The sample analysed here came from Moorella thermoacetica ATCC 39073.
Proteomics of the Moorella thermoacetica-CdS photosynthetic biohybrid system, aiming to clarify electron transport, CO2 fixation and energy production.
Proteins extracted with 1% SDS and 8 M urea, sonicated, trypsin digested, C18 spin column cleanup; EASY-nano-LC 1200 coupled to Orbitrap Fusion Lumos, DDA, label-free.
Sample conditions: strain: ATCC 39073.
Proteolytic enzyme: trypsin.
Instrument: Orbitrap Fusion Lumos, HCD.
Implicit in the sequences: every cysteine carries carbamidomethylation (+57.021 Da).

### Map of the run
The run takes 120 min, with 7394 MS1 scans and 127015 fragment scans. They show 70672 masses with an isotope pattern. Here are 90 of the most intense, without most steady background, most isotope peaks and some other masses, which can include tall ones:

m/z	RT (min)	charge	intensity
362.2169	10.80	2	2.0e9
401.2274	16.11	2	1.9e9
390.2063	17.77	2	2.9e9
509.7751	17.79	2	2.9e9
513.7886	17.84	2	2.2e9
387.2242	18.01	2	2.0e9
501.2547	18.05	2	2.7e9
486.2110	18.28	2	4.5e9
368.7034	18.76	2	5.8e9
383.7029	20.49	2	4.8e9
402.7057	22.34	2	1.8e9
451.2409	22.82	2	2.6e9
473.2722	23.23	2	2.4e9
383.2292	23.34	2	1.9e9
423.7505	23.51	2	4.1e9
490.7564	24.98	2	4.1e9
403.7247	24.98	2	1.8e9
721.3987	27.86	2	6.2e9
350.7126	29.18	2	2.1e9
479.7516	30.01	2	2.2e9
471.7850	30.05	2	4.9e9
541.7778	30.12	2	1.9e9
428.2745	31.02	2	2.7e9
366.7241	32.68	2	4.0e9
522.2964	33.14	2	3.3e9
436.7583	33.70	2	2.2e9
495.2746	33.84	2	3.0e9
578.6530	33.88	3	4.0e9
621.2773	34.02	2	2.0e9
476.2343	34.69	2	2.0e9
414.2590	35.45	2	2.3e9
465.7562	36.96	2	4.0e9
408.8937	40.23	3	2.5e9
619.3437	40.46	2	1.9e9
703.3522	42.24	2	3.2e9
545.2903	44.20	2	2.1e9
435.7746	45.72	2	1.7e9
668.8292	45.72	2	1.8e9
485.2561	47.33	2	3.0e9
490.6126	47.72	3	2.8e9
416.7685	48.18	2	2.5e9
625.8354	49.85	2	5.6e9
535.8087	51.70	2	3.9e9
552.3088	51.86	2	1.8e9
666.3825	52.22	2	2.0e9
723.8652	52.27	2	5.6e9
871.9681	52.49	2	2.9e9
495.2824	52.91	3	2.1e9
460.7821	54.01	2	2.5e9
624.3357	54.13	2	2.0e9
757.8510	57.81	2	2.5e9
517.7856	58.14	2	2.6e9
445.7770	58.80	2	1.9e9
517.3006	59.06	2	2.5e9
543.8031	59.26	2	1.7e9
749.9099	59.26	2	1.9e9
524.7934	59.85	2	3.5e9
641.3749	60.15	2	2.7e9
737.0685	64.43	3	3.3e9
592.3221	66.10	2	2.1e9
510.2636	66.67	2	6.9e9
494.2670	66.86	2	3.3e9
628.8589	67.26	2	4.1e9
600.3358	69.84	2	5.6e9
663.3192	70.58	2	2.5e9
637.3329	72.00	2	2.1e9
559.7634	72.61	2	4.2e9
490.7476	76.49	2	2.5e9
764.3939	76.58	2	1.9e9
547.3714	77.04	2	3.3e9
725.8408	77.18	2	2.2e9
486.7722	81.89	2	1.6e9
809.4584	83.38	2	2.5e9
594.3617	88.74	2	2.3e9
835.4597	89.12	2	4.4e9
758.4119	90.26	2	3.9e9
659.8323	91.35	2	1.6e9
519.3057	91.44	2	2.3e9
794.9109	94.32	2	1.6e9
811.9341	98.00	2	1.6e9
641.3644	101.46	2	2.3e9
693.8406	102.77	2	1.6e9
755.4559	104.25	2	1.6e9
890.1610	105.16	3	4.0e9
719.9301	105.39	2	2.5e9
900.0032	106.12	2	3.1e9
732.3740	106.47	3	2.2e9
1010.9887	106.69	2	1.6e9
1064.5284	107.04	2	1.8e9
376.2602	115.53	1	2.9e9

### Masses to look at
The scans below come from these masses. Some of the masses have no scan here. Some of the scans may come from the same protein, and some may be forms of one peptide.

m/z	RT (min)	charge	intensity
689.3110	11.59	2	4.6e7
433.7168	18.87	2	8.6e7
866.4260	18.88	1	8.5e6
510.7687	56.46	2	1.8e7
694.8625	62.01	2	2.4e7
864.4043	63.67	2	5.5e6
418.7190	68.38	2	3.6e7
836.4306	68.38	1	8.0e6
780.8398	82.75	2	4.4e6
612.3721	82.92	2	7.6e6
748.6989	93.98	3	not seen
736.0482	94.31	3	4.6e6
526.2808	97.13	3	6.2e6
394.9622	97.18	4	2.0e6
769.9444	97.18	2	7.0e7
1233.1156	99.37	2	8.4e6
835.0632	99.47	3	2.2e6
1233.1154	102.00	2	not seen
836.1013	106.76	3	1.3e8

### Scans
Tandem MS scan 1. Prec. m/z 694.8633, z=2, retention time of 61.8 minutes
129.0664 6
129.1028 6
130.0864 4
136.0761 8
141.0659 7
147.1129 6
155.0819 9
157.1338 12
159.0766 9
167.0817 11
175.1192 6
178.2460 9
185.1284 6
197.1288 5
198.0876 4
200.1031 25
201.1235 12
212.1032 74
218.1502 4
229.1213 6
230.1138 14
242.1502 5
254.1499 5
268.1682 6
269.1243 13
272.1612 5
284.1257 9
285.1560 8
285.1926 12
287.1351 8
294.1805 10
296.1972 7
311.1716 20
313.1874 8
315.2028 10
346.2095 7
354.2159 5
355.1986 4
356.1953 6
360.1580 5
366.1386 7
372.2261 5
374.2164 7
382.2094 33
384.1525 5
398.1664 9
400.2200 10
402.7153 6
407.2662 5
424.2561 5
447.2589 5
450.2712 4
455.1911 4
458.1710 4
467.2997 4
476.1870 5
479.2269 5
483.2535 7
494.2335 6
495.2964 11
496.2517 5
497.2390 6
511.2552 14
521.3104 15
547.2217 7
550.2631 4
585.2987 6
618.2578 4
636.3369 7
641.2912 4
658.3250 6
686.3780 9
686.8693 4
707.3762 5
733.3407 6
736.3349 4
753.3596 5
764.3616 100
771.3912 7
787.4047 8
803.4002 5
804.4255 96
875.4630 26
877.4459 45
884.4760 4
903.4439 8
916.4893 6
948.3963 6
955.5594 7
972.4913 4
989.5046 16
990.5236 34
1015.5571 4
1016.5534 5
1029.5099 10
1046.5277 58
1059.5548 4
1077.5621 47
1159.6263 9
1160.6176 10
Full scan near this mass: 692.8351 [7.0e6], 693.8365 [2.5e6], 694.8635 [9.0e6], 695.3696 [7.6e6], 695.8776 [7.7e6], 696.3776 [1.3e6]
Peptide: ASALGNAPADNLFK
Estimated confidence: very strong, 99%
Source protein: CRISPR-associated protein, Csd2 family (Moth_0495, Q2RL64)
Peak assignments:
  129.1028 y1-H2O
  130.0864 y1-NH3
  141.0659 b2-H2O
  147.1129 y1
  159.0766 b2
  212.1032 b3-H2O
  230.1138 b3
  242.1502 internal ALG
  254.1499 internal SAL-H2O
  272.1612 internal SAL
  284.1257 internal PAD
  285.1560 internal LGN
  294.1805 y2
  356.1953 internal ALGN
  372.2261 a5
  382.2094 b5-H2O
  398.1664 internal PADN
  400.2200 b5
  402.7153 y7(2+)
  407.2662 y3
  496.2517 b6-H2O
  497.2390 b6-NH3
  511.2552 internal PADNL
  521.3104 y4
  585.2987 b7
  636.3369 y5
  658.3250 internal PADNLF
  707.3762 y6
  787.4047 y7-NH3
  804.4255 y7
  875.4630 y8
  989.5046 y9
  1029.5099 y10-NH3
  1046.5277 y10

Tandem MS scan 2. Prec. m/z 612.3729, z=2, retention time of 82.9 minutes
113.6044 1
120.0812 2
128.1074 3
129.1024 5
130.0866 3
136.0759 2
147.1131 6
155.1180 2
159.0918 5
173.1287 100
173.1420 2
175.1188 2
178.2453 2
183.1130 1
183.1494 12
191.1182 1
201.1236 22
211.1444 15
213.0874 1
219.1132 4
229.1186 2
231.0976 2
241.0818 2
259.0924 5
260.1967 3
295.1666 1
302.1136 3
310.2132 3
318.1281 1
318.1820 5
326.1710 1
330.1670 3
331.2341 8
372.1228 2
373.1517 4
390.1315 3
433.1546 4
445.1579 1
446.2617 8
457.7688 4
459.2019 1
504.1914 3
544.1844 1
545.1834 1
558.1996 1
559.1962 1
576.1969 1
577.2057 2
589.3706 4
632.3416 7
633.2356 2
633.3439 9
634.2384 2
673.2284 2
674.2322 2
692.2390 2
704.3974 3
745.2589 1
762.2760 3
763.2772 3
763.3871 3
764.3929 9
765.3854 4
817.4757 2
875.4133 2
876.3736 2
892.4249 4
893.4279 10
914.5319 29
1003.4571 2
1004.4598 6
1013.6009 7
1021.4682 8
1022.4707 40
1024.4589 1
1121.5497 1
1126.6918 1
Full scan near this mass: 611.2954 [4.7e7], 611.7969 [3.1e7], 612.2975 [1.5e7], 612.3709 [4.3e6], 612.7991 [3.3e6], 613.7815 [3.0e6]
Peptide: PIVPLDISITR
Estimated confidence: very strong, 99%
Source protein: CRISPR-associated protein, Csd2 family (Moth_0495, Q2RL64)
Peak assignments:
  175.1188 y1
  183.1494 a2
  211.1444 b2
  310.2132 b3
  457.7688 y8(2+)
  589.3706 y5
  704.3974 y6
  817.4757 y7
  914.5319 y8
  1013.6009 y9
  1126.6918 y10

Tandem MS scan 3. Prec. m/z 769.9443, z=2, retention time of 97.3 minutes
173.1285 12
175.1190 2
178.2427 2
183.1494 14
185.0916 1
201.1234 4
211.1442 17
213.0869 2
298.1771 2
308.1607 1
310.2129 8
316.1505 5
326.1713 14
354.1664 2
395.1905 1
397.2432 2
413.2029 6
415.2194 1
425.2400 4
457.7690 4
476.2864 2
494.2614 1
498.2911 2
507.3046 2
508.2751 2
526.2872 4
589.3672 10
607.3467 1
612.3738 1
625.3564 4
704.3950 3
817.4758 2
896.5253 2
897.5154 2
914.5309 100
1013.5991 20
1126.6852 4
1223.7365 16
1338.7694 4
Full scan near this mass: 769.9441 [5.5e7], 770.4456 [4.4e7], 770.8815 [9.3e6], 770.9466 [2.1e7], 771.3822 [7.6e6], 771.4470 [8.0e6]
Relative to scan 2, this peptide measures about 315.14 Da heavier. Shared peaks include that scan's y1, y5, y6, y7, y8, y8(2+), y9 and y10. Shifted by that mass: that scan's b2 to 526.2872 (b5 here), b3 to 625.3564 (b6 here).
Peptide: SIDPIVPLDISITR
Estimated confidence: very strong, 99%
Source protein: CRISPR-associated protein, Csd2 family (Moth_0495, Q2RL64)
Peak assignments:
  173.1285 a2
  175.1190 y1
  183.1494 internal PI-CO
  185.0916 internal DP-CO
  201.1234 b2
  211.1442 internal PI
  213.0869 internal DP
  310.2129 internal PIV
  316.1505 b3
  326.1713 internal IDP
  395.1905 b4-H2O
  413.2029 b4
  425.2400 internal DPIV
  457.7690 y8(2+)
  476.2864 y4
  498.2911 a5
  507.3046 y9(2+)
  508.2751 b5-H2O
  526.2872 b5
  589.3672 y5
  607.3467 b6-H2O
  612.3738 y11(2+)
  625.3564 b6
  704.3950 y6
  817.4758 y7
  896.5253 y8-H2O
  914.5309 y8
  1013.5991 y9
  1126.6852 y10
  1223.7365 y11
  1338.7694 y12

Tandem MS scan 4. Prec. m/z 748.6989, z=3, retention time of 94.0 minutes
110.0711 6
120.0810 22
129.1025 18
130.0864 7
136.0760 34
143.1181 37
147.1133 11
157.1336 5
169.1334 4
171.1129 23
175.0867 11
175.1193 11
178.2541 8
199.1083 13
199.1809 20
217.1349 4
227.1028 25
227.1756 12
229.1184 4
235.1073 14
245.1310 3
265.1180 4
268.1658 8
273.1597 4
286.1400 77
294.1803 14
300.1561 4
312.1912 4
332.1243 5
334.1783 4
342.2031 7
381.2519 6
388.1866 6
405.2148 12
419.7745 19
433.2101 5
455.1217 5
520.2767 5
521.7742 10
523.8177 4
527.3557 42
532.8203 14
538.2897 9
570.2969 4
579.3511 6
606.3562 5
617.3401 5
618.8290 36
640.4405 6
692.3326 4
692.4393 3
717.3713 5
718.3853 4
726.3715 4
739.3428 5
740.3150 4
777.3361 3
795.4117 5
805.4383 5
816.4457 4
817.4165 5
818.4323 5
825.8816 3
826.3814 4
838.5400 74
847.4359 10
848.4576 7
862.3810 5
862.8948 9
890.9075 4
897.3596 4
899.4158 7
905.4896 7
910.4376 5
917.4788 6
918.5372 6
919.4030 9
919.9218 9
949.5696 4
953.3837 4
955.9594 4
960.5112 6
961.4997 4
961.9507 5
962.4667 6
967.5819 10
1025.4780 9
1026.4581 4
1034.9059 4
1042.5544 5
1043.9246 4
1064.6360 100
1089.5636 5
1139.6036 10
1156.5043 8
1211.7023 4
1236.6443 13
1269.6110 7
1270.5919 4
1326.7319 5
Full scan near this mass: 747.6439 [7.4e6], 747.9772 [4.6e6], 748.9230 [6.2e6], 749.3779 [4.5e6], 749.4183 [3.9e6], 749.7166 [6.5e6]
Peptide: GLYIFSHASALGNAPADNLFK + a calcium ion in place of two protons (+37.947 Da) (site open)
Estimated confidence: very weak, 35%
Source protein: CRISPR-associated protein, Csd2 family (Moth_0495, Q2RL64), if the peptide is right
Peak assignments:
  110.0711 imm. H
  120.0810 imm. F
  129.1025 y1-H2O
  130.0864 y1-NH3
  136.0760 imm. Y
  143.1181 a2
  147.1133 y1
  171.1129 b2
  294.1803 y2
  334.1783 b3
  818.4323 b7
  825.8816 y16(2+)
  826.3814 y16(2+)+i
  862.3810 b17(2+)
  890.9075 y17-NH3(2+)
  899.4158 y17(2+)
  919.4030 b18(2+)
  955.9594 y18(2+)

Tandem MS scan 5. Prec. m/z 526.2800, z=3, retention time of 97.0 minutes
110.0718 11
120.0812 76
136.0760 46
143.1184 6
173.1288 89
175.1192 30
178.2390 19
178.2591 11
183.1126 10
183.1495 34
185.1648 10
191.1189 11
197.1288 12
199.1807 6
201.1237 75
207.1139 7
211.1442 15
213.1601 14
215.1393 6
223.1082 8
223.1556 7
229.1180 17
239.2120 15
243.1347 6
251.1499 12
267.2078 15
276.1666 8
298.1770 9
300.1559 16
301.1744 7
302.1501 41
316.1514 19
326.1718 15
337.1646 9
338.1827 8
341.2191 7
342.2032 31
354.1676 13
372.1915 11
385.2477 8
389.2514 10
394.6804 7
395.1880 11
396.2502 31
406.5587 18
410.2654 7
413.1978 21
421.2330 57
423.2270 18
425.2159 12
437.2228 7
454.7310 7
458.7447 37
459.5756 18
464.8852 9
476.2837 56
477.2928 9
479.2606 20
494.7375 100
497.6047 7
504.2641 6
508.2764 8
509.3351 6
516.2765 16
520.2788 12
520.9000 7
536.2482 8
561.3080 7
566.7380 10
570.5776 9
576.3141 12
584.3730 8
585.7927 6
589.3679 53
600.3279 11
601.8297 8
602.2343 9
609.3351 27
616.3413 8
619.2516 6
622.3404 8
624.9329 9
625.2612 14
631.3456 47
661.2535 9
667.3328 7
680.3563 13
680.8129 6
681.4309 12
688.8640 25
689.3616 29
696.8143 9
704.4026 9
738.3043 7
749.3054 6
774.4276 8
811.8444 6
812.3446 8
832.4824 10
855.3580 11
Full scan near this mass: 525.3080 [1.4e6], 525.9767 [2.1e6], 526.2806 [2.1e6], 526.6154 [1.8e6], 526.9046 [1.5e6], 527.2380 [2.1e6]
Compared with scan 3, the neutral mass is about 37.94 Da heavier. Recurring here: that scan's b2, b3, y1, y4 and y5. Moved by the same mass, divided by the ion's charge: that scan's y11(2+) to 631.3456.
Peptide: SIDPIVPLDISITR, carrying a calcium ion in place of two protons (+37.947 Da) at an undetermined site
Estimated confidence: strong, 90%
Source protein: CRISPR-associated protein, Csd2 family (Moth_0495, Q2RL64)
Peak assignments:
  173.1288 a2
  175.1192 y1
  183.1126 b2-H2O
  201.1237 b2
  276.1666 y2
  316.1514 b3
  326.1718 internal IDP
  389.2514 y3
  421.2330 y11(3+)
  459.5756 y12(3+)
  476.2837 y4
  508.2764 b5-H2O
  520.2788 prec-H2O(3+)
  589.3679 y5
  622.3404 y11-H2O(2+)
  631.3456 y11(2+)
  688.8640 y12(2+)
  689.3616 y12(2+)+i
  704.4026 b7-H2O

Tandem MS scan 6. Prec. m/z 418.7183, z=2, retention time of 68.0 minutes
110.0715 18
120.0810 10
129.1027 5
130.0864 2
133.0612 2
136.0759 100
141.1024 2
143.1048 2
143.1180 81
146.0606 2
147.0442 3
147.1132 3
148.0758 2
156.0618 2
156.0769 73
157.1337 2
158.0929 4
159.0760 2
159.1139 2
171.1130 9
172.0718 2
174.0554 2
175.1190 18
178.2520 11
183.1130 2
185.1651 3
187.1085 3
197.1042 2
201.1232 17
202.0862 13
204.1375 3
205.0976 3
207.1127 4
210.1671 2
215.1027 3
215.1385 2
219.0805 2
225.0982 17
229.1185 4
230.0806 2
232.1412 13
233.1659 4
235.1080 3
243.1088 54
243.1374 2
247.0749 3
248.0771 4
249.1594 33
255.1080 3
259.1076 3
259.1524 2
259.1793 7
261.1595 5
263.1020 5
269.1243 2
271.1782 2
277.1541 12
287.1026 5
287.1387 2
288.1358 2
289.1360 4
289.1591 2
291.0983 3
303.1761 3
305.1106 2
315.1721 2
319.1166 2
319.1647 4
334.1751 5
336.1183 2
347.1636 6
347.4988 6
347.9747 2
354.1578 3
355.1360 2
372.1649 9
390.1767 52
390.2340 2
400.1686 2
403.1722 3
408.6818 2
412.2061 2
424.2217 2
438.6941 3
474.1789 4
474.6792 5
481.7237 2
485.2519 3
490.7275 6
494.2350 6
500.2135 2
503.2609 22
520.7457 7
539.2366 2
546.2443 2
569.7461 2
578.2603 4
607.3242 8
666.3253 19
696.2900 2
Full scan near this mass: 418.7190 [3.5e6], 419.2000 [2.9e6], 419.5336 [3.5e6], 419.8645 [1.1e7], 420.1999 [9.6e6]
Peptide: GLYIFSH
Estimated confidence: strong, 95%
Source protein: CRISPR-associated protein, Csd2 family (Moth_0495, Q2RL64)
Peak assignments:
  110.0715 imm. H
  120.0810 imm. F
  136.0759 imm. Y
  143.1180 a2
  156.0769 y1
  171.1130 b2
  207.1127 internal FS-CO
  225.0982 y2-H2O
  233.1659 internal IF-CO
  235.1080 internal FS
  243.1088 y2
  249.1594 internal LY-CO
  261.1595 internal IF
  277.1541 internal LY
  334.1751 b3
  372.1649 y3-H2O
  390.1767 y3
  424.2217 internal YIF
  485.2519 y4-H2O
  503.2609 y4
  666.3253 y5

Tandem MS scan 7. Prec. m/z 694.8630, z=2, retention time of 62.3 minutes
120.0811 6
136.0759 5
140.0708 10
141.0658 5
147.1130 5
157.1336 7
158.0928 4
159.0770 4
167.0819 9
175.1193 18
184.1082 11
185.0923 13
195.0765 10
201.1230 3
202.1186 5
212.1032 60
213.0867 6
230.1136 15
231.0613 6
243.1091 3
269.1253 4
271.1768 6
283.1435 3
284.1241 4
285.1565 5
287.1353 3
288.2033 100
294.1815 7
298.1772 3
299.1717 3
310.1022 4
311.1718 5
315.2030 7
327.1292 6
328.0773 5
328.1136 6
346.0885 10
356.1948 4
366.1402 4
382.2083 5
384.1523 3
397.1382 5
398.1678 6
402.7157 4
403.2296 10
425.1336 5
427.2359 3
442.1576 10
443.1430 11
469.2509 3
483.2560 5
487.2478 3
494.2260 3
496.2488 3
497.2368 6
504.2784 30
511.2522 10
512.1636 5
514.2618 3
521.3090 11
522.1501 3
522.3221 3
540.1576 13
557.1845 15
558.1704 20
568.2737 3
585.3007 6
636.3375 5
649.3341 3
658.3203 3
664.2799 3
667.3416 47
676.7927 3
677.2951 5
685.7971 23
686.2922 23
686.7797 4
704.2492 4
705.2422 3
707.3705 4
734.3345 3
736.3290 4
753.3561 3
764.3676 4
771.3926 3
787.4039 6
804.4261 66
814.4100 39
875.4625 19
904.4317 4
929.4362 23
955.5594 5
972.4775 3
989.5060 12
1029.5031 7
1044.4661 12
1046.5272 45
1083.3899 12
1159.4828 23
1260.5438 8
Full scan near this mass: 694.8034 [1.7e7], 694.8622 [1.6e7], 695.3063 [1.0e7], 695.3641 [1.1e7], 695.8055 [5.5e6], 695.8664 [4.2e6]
Same precursor as scan 1. Shared peaks include that scan's y4, y5, y6, y7, y7(2+), y8, y9 and y10.
Peptide: ASALGNAPADNLFK
Estimated confidence: very strong, 99%
Source protein: CRISPR-associated protein, Csd2 family (Moth_0495, Q2RL64)
Peak assignments:
  120.0811 imm. F
  141.0658 b2-H2O
  147.1130 y1
  159.0770 b2
  202.1186 a3
  212.1032 b3-H2O
  230.1136 b3
  243.1091 internal GNA
  284.1241 internal PAD
  285.1565 internal LGN
  294.1815 y2
  356.1948 internal ALGN
  382.2083 b5-H2O
  398.1678 internal PADN
  402.7157 y7(2+)
  496.2488 b6-H2O
  497.2368 b6-NH3
  504.2784 y4-NH3
  511.2522 internal PADNL
  514.2618 b6
  521.3090 y4
  568.2737 b7-NH3
  585.3007 b7
  636.3375 y5
  658.3203 internal PADNLF
  707.3705 y6
  787.4039 y7-NH3
  804.4261 y7
  875.4625 y8
  972.4775 y9-NH3
  989.5060 y9
  1029.5031 y10-NH3
  1046.5272 y10

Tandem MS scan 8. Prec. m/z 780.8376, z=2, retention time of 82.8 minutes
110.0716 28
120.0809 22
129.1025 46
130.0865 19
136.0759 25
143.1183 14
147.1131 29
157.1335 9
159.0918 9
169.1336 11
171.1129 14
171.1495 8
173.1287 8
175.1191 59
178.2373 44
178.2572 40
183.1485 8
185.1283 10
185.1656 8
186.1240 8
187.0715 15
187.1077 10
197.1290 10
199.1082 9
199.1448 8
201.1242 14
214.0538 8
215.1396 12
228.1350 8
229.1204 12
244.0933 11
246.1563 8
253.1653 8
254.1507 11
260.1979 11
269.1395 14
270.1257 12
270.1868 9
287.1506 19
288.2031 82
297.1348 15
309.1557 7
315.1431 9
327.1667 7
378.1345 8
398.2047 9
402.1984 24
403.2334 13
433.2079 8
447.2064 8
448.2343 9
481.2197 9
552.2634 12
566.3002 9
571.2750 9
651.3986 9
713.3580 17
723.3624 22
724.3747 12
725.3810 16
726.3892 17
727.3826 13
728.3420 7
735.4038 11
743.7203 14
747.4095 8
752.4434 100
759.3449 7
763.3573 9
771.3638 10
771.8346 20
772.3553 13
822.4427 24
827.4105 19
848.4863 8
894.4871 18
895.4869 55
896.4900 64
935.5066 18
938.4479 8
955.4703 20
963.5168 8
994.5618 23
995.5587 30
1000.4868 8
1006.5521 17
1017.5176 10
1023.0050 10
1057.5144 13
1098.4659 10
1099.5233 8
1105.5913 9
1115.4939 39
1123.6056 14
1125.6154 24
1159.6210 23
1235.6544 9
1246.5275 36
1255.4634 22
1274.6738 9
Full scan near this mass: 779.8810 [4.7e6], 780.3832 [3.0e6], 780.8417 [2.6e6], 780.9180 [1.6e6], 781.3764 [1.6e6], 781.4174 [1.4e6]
Peptide: QWMCQNFYDIR
Estimated confidence: very strong, 99%
Source protein: CRISPR-associated protein, Csd2 family (Moth_0495, Q2RL64)
Peak assignments:
  120.0809 imm. F
  136.0759 imm. Y
  159.0918 imm. W
  175.1191 y1
  287.1506 a2
  288.2031 y2
  297.1348 b2-H2O
  315.1431 b2
  403.2334 y3
  566.3002 y4
  713.3580 y5
  771.8346 prec-H2O(2+)
  827.4105 y6
  938.4479 y7-NH3
  955.4703 y7
  1098.4659 y8-NH3
  1115.4939 y8
  1246.5275 y9
  1255.4634 b9-H2O

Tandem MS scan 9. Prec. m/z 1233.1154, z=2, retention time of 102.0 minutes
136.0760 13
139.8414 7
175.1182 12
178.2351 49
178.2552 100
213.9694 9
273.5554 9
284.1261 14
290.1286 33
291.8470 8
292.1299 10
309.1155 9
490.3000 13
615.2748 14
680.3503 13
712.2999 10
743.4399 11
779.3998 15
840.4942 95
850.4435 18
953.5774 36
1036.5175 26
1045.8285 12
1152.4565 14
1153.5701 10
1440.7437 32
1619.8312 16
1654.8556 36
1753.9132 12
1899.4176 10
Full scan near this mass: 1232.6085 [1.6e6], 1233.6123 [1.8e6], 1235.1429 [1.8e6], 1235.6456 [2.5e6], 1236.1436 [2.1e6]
Peptide: SFADYQVTINEEDLPPGVTLTR
Estimated confidence: strong, 90%
Source protein: CRISPR-associated protein, Csd2 family (Moth_0495, Q2RL64)
Peak assignments:
  136.0760 imm. Y
  175.1182 y1
  292.1299 internal YQ
  490.3000 y4
  712.2999 b6
  743.4399 y7
  840.4942 y8
  953.5774 y9
  1440.7437 y13
  1654.8556 y15
  1753.9132 y16

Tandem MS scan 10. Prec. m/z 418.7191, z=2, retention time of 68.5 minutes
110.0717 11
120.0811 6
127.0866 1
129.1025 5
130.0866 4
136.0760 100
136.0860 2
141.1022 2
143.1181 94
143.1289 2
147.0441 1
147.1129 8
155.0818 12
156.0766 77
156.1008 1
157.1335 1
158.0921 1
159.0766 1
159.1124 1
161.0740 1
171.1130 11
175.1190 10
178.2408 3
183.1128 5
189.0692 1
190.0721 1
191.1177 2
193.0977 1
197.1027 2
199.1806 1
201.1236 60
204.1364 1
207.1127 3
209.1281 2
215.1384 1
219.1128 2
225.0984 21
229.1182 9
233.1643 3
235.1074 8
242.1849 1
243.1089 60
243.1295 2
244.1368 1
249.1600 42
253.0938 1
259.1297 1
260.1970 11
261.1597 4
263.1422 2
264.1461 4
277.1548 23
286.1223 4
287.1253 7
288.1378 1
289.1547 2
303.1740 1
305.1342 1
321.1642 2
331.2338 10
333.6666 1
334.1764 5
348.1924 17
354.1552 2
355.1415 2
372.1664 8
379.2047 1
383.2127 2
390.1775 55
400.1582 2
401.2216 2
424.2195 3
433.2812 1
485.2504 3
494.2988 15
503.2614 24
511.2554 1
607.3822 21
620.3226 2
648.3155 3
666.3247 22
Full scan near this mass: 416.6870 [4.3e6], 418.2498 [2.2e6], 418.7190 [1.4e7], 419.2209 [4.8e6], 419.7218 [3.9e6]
Same precursor as scan 6 and at about the same time. Recurring here: scan 6's b2, b3, y1, y2, y3, y4 and y5.
Peptide: GLYIFSH
Estimated confidence: strong, 95%
Source protein: CRISPR-associated protein, Csd2 family (Moth_0495, Q2RL64)
Peak assignments:
  110.0717 imm. H
  120.0811 imm. F
  136.0760 imm. Y
  143.1181 a2
  156.0766 y1
  171.1130 b2
  207.1127 internal FS-CO
  225.0984 y2-H2O
  233.1643 internal IF-CO
  235.1074 internal FS
  243.1089 y2
  243.1295 y4-H2O(2+)
  249.1600 internal LY-CO
  261.1597 internal IF
  277.1548 internal LY
  333.6666 y5(2+)
  334.1764 b3
  348.1924 internal IFS
  372.1664 y3-H2O
  390.1775 y3
  485.2504 y4-H2O
  503.2614 y4
  511.2554 internal YIFS
  648.3155 y5-H2O
  666.3247 y5

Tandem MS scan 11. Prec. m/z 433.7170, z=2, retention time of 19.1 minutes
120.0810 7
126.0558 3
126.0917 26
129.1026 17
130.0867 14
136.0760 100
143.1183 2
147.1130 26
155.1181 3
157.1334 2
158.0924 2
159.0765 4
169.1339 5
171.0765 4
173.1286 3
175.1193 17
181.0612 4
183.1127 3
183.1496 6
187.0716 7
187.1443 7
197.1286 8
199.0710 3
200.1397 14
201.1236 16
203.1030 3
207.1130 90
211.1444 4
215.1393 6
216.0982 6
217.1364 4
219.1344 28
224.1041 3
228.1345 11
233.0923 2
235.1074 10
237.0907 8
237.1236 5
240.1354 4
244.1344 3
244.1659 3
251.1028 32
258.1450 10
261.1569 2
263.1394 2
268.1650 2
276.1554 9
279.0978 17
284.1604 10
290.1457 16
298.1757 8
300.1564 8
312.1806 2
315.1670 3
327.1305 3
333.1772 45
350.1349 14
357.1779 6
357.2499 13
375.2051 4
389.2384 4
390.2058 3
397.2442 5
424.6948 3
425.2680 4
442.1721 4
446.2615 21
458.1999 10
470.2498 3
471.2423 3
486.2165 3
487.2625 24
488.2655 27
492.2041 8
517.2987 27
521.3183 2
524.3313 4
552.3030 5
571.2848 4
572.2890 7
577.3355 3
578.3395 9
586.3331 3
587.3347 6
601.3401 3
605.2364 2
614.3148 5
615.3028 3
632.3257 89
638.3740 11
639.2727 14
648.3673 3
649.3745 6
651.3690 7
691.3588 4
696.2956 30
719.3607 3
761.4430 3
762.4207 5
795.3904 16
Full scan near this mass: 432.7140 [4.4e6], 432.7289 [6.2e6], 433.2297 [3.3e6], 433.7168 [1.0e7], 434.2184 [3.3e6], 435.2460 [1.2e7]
Peptide: AYDAIGEK
Estimated confidence: very strong, 99%
Source protein: CRISPR-associated protein, Csd2 family (Moth_0495, Q2RL64)
Peak assignments:
  129.1026 y1-H2O
  130.0867 y1-NH3
  136.0760 imm. Y
  147.1130 y1
  159.0765 internal DA-CO
  187.0716 internal DA
  207.1130 a2
  235.1074 b2
  251.1028 internal YD-CO
  258.1450 y2-H2O
  276.1554 y2
  279.0978 internal YD
  300.1564 internal DAI
  315.1670 y3-H2O
  333.1772 y3
  350.1349 b3
  357.1779 internal DAIG
  446.2615 y4
  517.2987 y5
  614.3148 y6-H2O
  615.3028 y6-NH3
  632.3257 y6
  795.3904 y7

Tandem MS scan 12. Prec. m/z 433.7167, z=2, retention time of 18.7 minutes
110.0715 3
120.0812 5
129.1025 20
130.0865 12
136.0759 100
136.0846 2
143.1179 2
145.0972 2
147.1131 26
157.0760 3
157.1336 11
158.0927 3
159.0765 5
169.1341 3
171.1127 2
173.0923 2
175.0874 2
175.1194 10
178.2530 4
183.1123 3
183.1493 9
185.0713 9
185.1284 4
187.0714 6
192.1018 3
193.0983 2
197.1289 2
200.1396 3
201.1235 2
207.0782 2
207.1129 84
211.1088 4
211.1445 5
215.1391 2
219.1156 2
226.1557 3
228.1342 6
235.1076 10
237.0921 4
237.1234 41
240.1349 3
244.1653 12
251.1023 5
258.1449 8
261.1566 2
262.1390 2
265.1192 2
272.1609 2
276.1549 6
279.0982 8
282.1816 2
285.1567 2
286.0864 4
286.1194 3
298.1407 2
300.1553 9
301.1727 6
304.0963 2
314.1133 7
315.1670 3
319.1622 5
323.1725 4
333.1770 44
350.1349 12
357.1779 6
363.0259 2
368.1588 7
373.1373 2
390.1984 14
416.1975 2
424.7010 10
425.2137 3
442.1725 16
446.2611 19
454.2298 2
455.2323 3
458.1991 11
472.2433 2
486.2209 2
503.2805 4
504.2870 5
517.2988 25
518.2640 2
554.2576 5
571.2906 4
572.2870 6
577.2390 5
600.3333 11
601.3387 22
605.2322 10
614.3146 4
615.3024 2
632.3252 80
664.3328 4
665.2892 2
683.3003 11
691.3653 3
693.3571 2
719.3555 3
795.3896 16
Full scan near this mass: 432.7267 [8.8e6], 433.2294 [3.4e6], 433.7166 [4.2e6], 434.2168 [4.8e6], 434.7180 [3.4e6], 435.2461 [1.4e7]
Same precursor as scan 11 and at about the same time. Shared peaks include scan 11's b3, y1, y2, y3, y4, y5, y6 and y7.
Peptide: AYDAIGEK
Estimated confidence: very strong, 99%
Source protein: CRISPR-associated protein, Csd2 family (Moth_0495, Q2RL64)
Peak assignments:
  129.1025 y1-H2O
  130.0865 y1-NH3
  136.0759 imm. Y
  143.1179 internal IG-CO
  147.1131 y1
  157.1336 internal AI-CO
  159.0765 internal DA-CO
  171.1127 internal IG
  185.1284 internal AI
  187.0714 internal DA
  207.1129 a2
  235.1076 b2
  251.1023 internal YD-CO
  258.1449 y2-H2O
  276.1549 y2
  279.0982 internal YD
  300.1553 internal DAI
  315.1670 y3-H2O
  333.1770 y3
  350.1349 b3
  357.1779 internal DAIG
  446.2611 y4
  517.2988 y5
  614.3146 y6-H2O
  615.3024 y6-NH3
  632.3252 y6
  795.3896 y7
Likely also present: TYPIAGDK [z=2] - y2 262.1390, b2 265.1192, y3 319.1622, y4 390.1984, y5 503.2805, y6 600.3333

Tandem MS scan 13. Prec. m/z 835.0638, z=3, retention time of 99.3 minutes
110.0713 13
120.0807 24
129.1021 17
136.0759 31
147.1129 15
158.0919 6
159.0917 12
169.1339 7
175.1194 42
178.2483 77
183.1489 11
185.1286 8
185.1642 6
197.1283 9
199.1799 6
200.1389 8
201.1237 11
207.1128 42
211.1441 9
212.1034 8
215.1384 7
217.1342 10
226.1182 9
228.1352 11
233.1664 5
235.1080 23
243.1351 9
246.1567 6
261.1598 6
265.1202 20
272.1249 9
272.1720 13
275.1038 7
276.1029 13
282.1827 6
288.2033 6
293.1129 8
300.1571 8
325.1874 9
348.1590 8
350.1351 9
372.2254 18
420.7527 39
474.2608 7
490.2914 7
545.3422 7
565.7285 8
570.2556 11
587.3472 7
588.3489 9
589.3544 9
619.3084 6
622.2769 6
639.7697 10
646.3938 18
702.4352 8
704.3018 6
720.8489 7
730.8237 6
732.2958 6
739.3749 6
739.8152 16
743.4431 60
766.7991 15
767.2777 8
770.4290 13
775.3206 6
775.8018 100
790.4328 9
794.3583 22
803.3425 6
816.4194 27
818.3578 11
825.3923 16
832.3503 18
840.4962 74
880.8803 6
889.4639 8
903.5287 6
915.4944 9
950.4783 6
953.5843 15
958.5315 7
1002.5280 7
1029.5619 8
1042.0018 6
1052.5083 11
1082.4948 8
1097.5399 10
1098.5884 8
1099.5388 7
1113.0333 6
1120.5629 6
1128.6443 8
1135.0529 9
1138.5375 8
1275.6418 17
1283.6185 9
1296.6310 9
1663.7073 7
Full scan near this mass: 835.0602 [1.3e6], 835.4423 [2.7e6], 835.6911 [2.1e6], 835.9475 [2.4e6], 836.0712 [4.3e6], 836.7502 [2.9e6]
Peptide: SFADYQVTINEEDLPPGVTLTR plus a potassium ion in place of a proton (+37.956 Da), site not determined
Estimated confidence: weak, 40%
Source protein: CRISPR-associated protein, Csd2 family (Moth_0495, Q2RL64), if the peptide is right
Peak assignments:
  120.0807 imm. F
  136.0759 imm. Y
  158.0919 y1-NH3
  175.1194 y1
  207.1128 a2
  235.1080 b2
  350.1351 internal ADY
  372.2254 y7(2+)
  420.7527 y8(2+)
  490.2914 y4
  646.3938 y6
  743.4431 y7
  840.4962 y8
  953.5843 y9
  1042.0018 y18(2+)
  1099.5388 y19(2+)
  1135.0529 y20(2+)
  1663.7073 b14

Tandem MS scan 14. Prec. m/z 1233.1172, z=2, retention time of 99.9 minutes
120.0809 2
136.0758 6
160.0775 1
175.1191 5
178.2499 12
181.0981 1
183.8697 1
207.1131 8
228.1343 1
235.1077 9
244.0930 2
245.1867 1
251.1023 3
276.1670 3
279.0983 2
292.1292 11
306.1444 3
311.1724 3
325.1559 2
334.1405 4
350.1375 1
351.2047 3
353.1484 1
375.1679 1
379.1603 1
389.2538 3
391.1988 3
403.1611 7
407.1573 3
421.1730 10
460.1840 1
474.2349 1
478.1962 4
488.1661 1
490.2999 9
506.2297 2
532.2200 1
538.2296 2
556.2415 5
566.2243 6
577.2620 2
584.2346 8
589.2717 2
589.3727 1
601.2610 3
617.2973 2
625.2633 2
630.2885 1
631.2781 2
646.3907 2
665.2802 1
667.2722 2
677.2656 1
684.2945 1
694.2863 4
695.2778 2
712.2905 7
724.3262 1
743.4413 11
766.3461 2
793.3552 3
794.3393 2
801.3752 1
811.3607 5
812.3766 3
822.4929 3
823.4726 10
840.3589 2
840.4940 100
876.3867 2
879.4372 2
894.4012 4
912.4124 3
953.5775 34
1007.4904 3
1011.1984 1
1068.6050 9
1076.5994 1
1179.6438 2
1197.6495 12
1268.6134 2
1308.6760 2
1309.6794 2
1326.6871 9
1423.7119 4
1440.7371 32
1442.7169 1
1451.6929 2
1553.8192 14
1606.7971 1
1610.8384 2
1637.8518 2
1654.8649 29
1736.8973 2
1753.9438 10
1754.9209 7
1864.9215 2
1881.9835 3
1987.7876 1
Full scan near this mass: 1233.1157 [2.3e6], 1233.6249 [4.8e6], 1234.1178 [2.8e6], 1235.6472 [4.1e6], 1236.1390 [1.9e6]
Same precursor as scan 9, but 2 min earlier. The peaks in common include that scan's y1, y4, y7, y8, y9, y13, y15 and y16.
Peptide: SFADYQVTINEEDLPPGVTLTR
Estimated confidence: very strong, 99%
Source protein: CRISPR-associated protein, Csd2 family (Moth_0495, Q2RL64)
Peak assignments:
  120.0809 imm. F
  136.0758 imm. Y
  175.1191 y1
  207.1131 a2
  228.1343 internal QV
  235.1077 b2
  244.0930 internal NE
  251.1023 internal DY-CO
  276.1670 y2
  279.0983 internal DY
  292.1292 internal YQ
  306.1444 b3
  334.1405 internal FAD
  350.1375 internal ADY
  351.2047 internal PPGV
  389.2538 y3
  391.1988 internal YQV
  403.1611 b4-H2O
  407.1573 internal DYQ
  421.1730 b4
  478.1962 internal ADYQ
  488.1661 internal NEED
  490.2999 y4
  556.2415 a5
  566.2243 b5-H2O
  584.2346 b5
  589.3727 y5
  646.3907 y6
  684.2945 a6
  694.2863 b6-H2O
  695.2778 b6-NH3
  712.2905 b6
  743.4413 y7
  793.3552 b7-H2O
  794.3393 b7-NH3
  811.3607 b7
  822.4929 y8-H2O
  823.4726 y8-NH3
  840.4940 y8
  894.4012 b8-H2O
  912.4124 b8
  953.5775 y9
  1007.4904 b9-H2O
  1068.6050 y10
  1179.6438 y11-H2O
  1197.6495 y11
  1308.6760 y12-H2O
  1309.6794 y12-NH3
  1326.6871 y12
  1423.7119 y13-NH3
  1440.7371 y13
  1553.8192 y14
  1637.8518 y15-NH3
  1654.8649 y15
  1736.8973 y16-NH3
  1753.9438 y16
  1881.9835 y17

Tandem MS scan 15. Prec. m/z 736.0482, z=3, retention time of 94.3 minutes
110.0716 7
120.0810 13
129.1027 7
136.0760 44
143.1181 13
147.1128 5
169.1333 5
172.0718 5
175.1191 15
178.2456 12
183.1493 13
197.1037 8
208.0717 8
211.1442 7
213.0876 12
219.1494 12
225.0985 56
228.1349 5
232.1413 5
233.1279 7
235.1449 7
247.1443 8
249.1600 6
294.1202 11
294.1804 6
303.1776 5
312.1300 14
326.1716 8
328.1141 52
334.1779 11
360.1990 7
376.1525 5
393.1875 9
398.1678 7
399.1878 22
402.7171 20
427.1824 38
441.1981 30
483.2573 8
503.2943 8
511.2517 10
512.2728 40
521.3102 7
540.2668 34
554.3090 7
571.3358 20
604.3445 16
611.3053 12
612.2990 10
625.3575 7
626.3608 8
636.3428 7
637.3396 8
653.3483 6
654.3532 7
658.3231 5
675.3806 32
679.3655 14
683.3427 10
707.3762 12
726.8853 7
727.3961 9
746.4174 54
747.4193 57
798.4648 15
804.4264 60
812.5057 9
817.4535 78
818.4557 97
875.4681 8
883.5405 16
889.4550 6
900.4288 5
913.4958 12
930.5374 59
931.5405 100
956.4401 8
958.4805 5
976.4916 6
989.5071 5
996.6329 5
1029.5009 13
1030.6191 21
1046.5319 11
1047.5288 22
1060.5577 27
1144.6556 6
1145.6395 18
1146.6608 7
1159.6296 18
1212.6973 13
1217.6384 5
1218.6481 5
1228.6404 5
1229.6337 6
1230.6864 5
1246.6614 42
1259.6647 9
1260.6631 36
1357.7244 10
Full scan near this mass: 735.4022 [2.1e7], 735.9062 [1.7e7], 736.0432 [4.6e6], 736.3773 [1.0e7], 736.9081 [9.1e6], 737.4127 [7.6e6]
Compared with scan 1, the neutral mass is about 817.41 Da heavier. Recurring here: that scan's y4, y5, y6, y7, y7(2+), y8, y9 and y10. Moved by the same mass: that scan's b2 to 976.4916 (b9 here), b3 to 1047.5288 (b10 here), b5 to 1217.6384 (b12 here).
Peptide: GLYIFSHASALGNAPADNLFK
Estimated confidence: very strong, 99%
Source protein: CRISPR-associated protein, Csd2 family (Moth_0495, Q2RL64)
Peak assignments:
  110.0716 imm. H
  120.0810 imm. F
  129.1027 y1-H2O
  136.0760 imm. Y
  143.1181 a2
  147.1128 y1
  294.1804 y2
  334.1779 b3
  402.7171 y7(2+)
  521.3102 y4
  636.3428 y5
  707.3762 y6
  804.4264 y7
  875.4681 y8
  889.4550 b8
  900.4288 b18(2+)
  958.4805 b9-H2O
  976.4916 b9
  989.5071 y9
  1029.5009 b10-H2O
  1046.5319 y10
  1047.5288 b10
  1159.6296 y11
  1217.6384 b12
  1218.6481 b12+i
Likely also present: LPDDVLAAATSLAGR [z=2] - y1 175.1191, b2 211.1442, y2 232.1413, y3 303.1776, b3 326.1716, b4 441.1981, y5 503.2943, b5 540.2668, y6 604.3445, b6 653.3483, y7 675.3806, y8 746.4174, y9 817.4535, y10 930.5374, y13 1259.6647

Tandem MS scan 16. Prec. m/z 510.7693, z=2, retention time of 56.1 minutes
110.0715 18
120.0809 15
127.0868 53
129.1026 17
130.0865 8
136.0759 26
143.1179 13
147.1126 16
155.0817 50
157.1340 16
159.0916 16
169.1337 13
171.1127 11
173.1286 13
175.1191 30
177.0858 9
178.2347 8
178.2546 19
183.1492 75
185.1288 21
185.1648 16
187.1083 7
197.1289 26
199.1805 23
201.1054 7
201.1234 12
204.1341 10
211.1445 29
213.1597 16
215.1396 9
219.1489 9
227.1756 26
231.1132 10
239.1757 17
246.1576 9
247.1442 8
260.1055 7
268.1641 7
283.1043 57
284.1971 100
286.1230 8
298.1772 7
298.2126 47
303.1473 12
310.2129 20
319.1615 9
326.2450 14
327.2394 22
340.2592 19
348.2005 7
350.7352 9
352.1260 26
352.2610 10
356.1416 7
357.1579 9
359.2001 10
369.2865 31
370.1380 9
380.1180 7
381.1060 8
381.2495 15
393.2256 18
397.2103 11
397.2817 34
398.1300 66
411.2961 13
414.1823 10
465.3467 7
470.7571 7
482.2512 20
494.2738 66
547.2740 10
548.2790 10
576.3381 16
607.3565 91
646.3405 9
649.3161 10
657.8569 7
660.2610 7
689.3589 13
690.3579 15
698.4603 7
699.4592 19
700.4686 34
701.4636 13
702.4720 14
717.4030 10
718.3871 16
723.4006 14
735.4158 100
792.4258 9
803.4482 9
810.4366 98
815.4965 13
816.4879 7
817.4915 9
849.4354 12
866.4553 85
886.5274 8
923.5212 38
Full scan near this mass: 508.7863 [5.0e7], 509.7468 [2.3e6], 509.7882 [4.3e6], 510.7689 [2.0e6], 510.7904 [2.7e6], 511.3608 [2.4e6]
Peptide: GPMQLTFAR
Estimated confidence: very strong, 99%
Source protein: CRISPR-associated protein, Csd2 family (Moth_0495, Q2RL64)
Peak assignments:
  120.0809 imm. F
  127.0868 a2
  155.0817 b2
  175.1191 y1
  246.1576 y2
  286.1230 b3
  357.1579 internal PMQ
  393.2256 y3
  414.1823 b4
  494.2738 y4
  607.3565 y5
  717.4030 y6-H2O
  718.3871 y6-NH3
  735.4158 y6
  849.4354 y7-NH3
  866.4553 y7
Likely also present: PLSFSLQTK [z=2] - y1 147.1126, b2 211.1445, b3 298.1772, y5 576.3381, y6 723.4006, y7 810.4366, y8 923.5212

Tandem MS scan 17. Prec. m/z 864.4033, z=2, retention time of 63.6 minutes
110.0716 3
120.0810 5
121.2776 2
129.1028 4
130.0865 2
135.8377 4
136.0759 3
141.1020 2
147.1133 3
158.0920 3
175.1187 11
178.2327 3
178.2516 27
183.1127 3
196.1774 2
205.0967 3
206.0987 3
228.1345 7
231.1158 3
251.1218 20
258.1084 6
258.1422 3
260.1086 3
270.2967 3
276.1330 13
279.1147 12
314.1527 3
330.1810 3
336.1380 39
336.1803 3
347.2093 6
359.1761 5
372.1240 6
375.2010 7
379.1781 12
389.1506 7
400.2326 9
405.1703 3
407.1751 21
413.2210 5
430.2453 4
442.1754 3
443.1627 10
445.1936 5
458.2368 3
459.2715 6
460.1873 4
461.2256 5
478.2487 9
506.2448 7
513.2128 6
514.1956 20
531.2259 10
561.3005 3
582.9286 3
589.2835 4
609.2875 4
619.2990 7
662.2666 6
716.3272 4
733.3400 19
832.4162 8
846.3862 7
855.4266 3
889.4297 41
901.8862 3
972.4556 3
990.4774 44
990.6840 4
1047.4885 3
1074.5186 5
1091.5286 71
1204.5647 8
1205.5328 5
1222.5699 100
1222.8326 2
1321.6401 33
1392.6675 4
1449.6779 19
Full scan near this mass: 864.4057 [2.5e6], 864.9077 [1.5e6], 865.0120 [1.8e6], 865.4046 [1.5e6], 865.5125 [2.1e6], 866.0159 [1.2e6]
Peptide: MFGAVMTTGVNCGQVR
Estimated confidence: very strong, 99%
Source protein: CRISPR-associated protein, Csd2 family (Moth_0495, Q2RL64)
Peak assignments:
  120.0810 imm. F
  158.0920 y1-NH3
  175.1187 y1
  205.0967 internal FG
  228.1345 internal QV
  231.1158 internal VM
  251.1218 a2
  276.1330 internal FGA
  279.1147 b2
  336.1380 b3
  359.1761 internal GAVM
  375.2010 internal FGAV
  379.1781 a4
  407.1751 b4
  459.2715 y4
  478.2487 a5
  506.2448 b5
  619.2990 y5
  733.3400 y6
  832.4162 y7
  889.4297 y8
  972.4556 y9-H2O
  990.4774 y9
  1091.5286 y10
  1204.5647 y11-H2O
  1205.5328 y11-NH3
  1222.5699 y11
  1321.6401 y12
  1392.6675 y13
  1449.6779 y14

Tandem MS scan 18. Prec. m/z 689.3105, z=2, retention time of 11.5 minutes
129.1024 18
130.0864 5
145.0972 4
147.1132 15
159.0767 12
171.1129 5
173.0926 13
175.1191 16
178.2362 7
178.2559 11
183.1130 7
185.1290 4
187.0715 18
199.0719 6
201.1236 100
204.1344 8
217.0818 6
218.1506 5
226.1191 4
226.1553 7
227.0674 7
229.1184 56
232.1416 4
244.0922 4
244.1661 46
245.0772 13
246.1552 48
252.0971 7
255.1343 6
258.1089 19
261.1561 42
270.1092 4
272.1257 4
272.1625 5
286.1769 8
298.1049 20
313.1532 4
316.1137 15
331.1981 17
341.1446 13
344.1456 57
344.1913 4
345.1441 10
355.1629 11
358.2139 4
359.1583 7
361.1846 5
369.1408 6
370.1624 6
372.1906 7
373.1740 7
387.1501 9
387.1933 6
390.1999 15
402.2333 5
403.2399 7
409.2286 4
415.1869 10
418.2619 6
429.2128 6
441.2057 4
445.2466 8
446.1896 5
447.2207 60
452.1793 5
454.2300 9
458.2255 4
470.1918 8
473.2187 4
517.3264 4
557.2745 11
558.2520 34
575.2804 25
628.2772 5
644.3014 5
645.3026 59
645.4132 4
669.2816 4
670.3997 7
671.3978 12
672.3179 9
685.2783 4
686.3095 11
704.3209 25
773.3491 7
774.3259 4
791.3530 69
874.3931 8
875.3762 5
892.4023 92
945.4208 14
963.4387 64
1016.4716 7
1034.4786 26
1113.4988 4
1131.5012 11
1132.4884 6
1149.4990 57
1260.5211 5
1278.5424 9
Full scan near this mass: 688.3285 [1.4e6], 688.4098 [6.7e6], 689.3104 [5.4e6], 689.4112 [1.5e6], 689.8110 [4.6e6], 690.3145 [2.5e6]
Peptide: VEDAATSEQGEGGK
Estimated confidence: very strong, 99%
Source protein: CRISPR-associated protein, Csd2 family (Moth_0495, Q2RL64)
Peak assignments:
  129.1024 y1-H2O
  130.0864 y1-NH3
  145.0972 internal AT-CO
  147.1132 y1
  159.0767 internal DA-CO
  173.0926 internal AT
  187.0715 internal DA
  199.0719 internal SE-H2O
  201.1236 a2
  204.1344 y2
  217.0818 internal SE
  227.0674 internal ED-H2O
  229.1184 b2
  244.0922 internal GEG
  245.0772 internal ED
  258.1089 internal EQ
  261.1561 y3
  298.1049 internal EDA-H2O
  316.1137 internal EDA
  344.1456 b3
  359.1583 internal DAAT
  372.1906 y4-H2O
  373.1740 y4-NH3
  387.1501 internal EDAA
  390.1999 y4
  415.1869 b4
  429.2128 y5-H2O
  446.1896 internal TSEQ
  447.2207 y5
  473.2187 y10-H2O(2+)
  558.2520 y6-NH3
  575.2804 y6
  686.3095 y7-H2O
  704.3209 y7
  773.3491 y8-H2O
  774.3259 y8-NH3
  791.3530 y8
  874.3931 y9-H2O
  875.3762 y9-NH3
  892.4023 y9
  945.4208 y10-H2O
  963.4387 y10
  1016.4716 y11-H2O
  1034.4786 y11
  1131.5012 y12-H2O
  1149.4990 y12
  1278.5424 y13

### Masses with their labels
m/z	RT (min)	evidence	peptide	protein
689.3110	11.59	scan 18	VEDAATSEQGEGGK	CRISPR-associated protein, Csd2 family (Q2RL64)
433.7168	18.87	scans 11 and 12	AYDAIGEK	CRISPR-associated protein, Csd2 family (Q2RL64)
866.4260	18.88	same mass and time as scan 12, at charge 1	AYDAIGEK	CRISPR-associated protein, Csd2 family (Q2RL64)
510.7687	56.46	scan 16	GPMQLTFAR	CRISPR-associated protein, Csd2 family (Q2RL64)
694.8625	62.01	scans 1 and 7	ASALGNAPADNLFK	CRISPR-associated protein, Csd2 family (Q2RL64)
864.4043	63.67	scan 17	MFGAVMTTGVNCGQVR	CRISPR-associated protein, Csd2 family (Q2RL64)
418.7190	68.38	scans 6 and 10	GLYIFSH	CRISPR-associated protein, Csd2 family (Q2RL64)
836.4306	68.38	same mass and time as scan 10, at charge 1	GLYIFSH	CRISPR-associated protein, Csd2 family (Q2RL64)
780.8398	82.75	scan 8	QWMCQNFYDIR	CRISPR-associated protein, Csd2 family (Q2RL64)
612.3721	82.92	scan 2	PIVPLDISITR	CRISPR-associated protein, Csd2 family (Q2RL64)
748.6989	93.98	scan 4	GLYIFSHASALGNAPADNLFK + a calcium ion in place of two protons (+37.947 Da) (site open) (only a guess)	CRISPR-associated protein, Csd2 family (Q2RL64), if the peptide is right
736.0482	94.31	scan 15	GLYIFSHASALGNAPADNLFK	CRISPR-associated protein, Csd2 family (Q2RL64)
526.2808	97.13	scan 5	SIDPIVPLDISITR, carrying a calcium ion in place of two protons (+37.947 Da) at an undetermined site	CRISPR-associated protein, Csd2 family (Q2RL64)
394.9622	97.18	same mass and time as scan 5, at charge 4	SIDPIVPLDISITR plus a calcium ion in place of two protons (+37.947 Da), site not determined	CRISPR-associated protein, Csd2 family (Q2RL64)
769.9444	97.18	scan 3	SIDPIVPLDISITR	CRISPR-associated protein, Csd2 family (Q2RL64)
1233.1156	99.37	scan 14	SFADYQVTINEEDLPPGVTLTR	CRISPR-associated protein, Csd2 family (Q2RL64)
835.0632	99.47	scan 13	SFADYQVTINEEDLPPGVTLTR + a potassium ion in place of a proton (+37.956 Da) (site open) (only a guess)	CRISPR-associated protein, Csd2 family (Q2RL64), if the peptide is right
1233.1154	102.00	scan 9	SFADYQVTINEEDLPPGVTLTR	CRISPR-associated protein, Csd2 family (Q2RL64)
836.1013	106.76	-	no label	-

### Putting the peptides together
- Scans 1, 2, 3, 5, 6, 7, 8, 9, 10, 11, 12, 14, 15, 16, 17 and 18: 11 peptides of CRISPR-associated protein, Csd2 family (Moth_0495, Q2RL64). These scans cover residues 85-92, 108-157, 163-176, 238-258 and 273-294 of its 297 residues. Scans 4 and 13 may belong here too.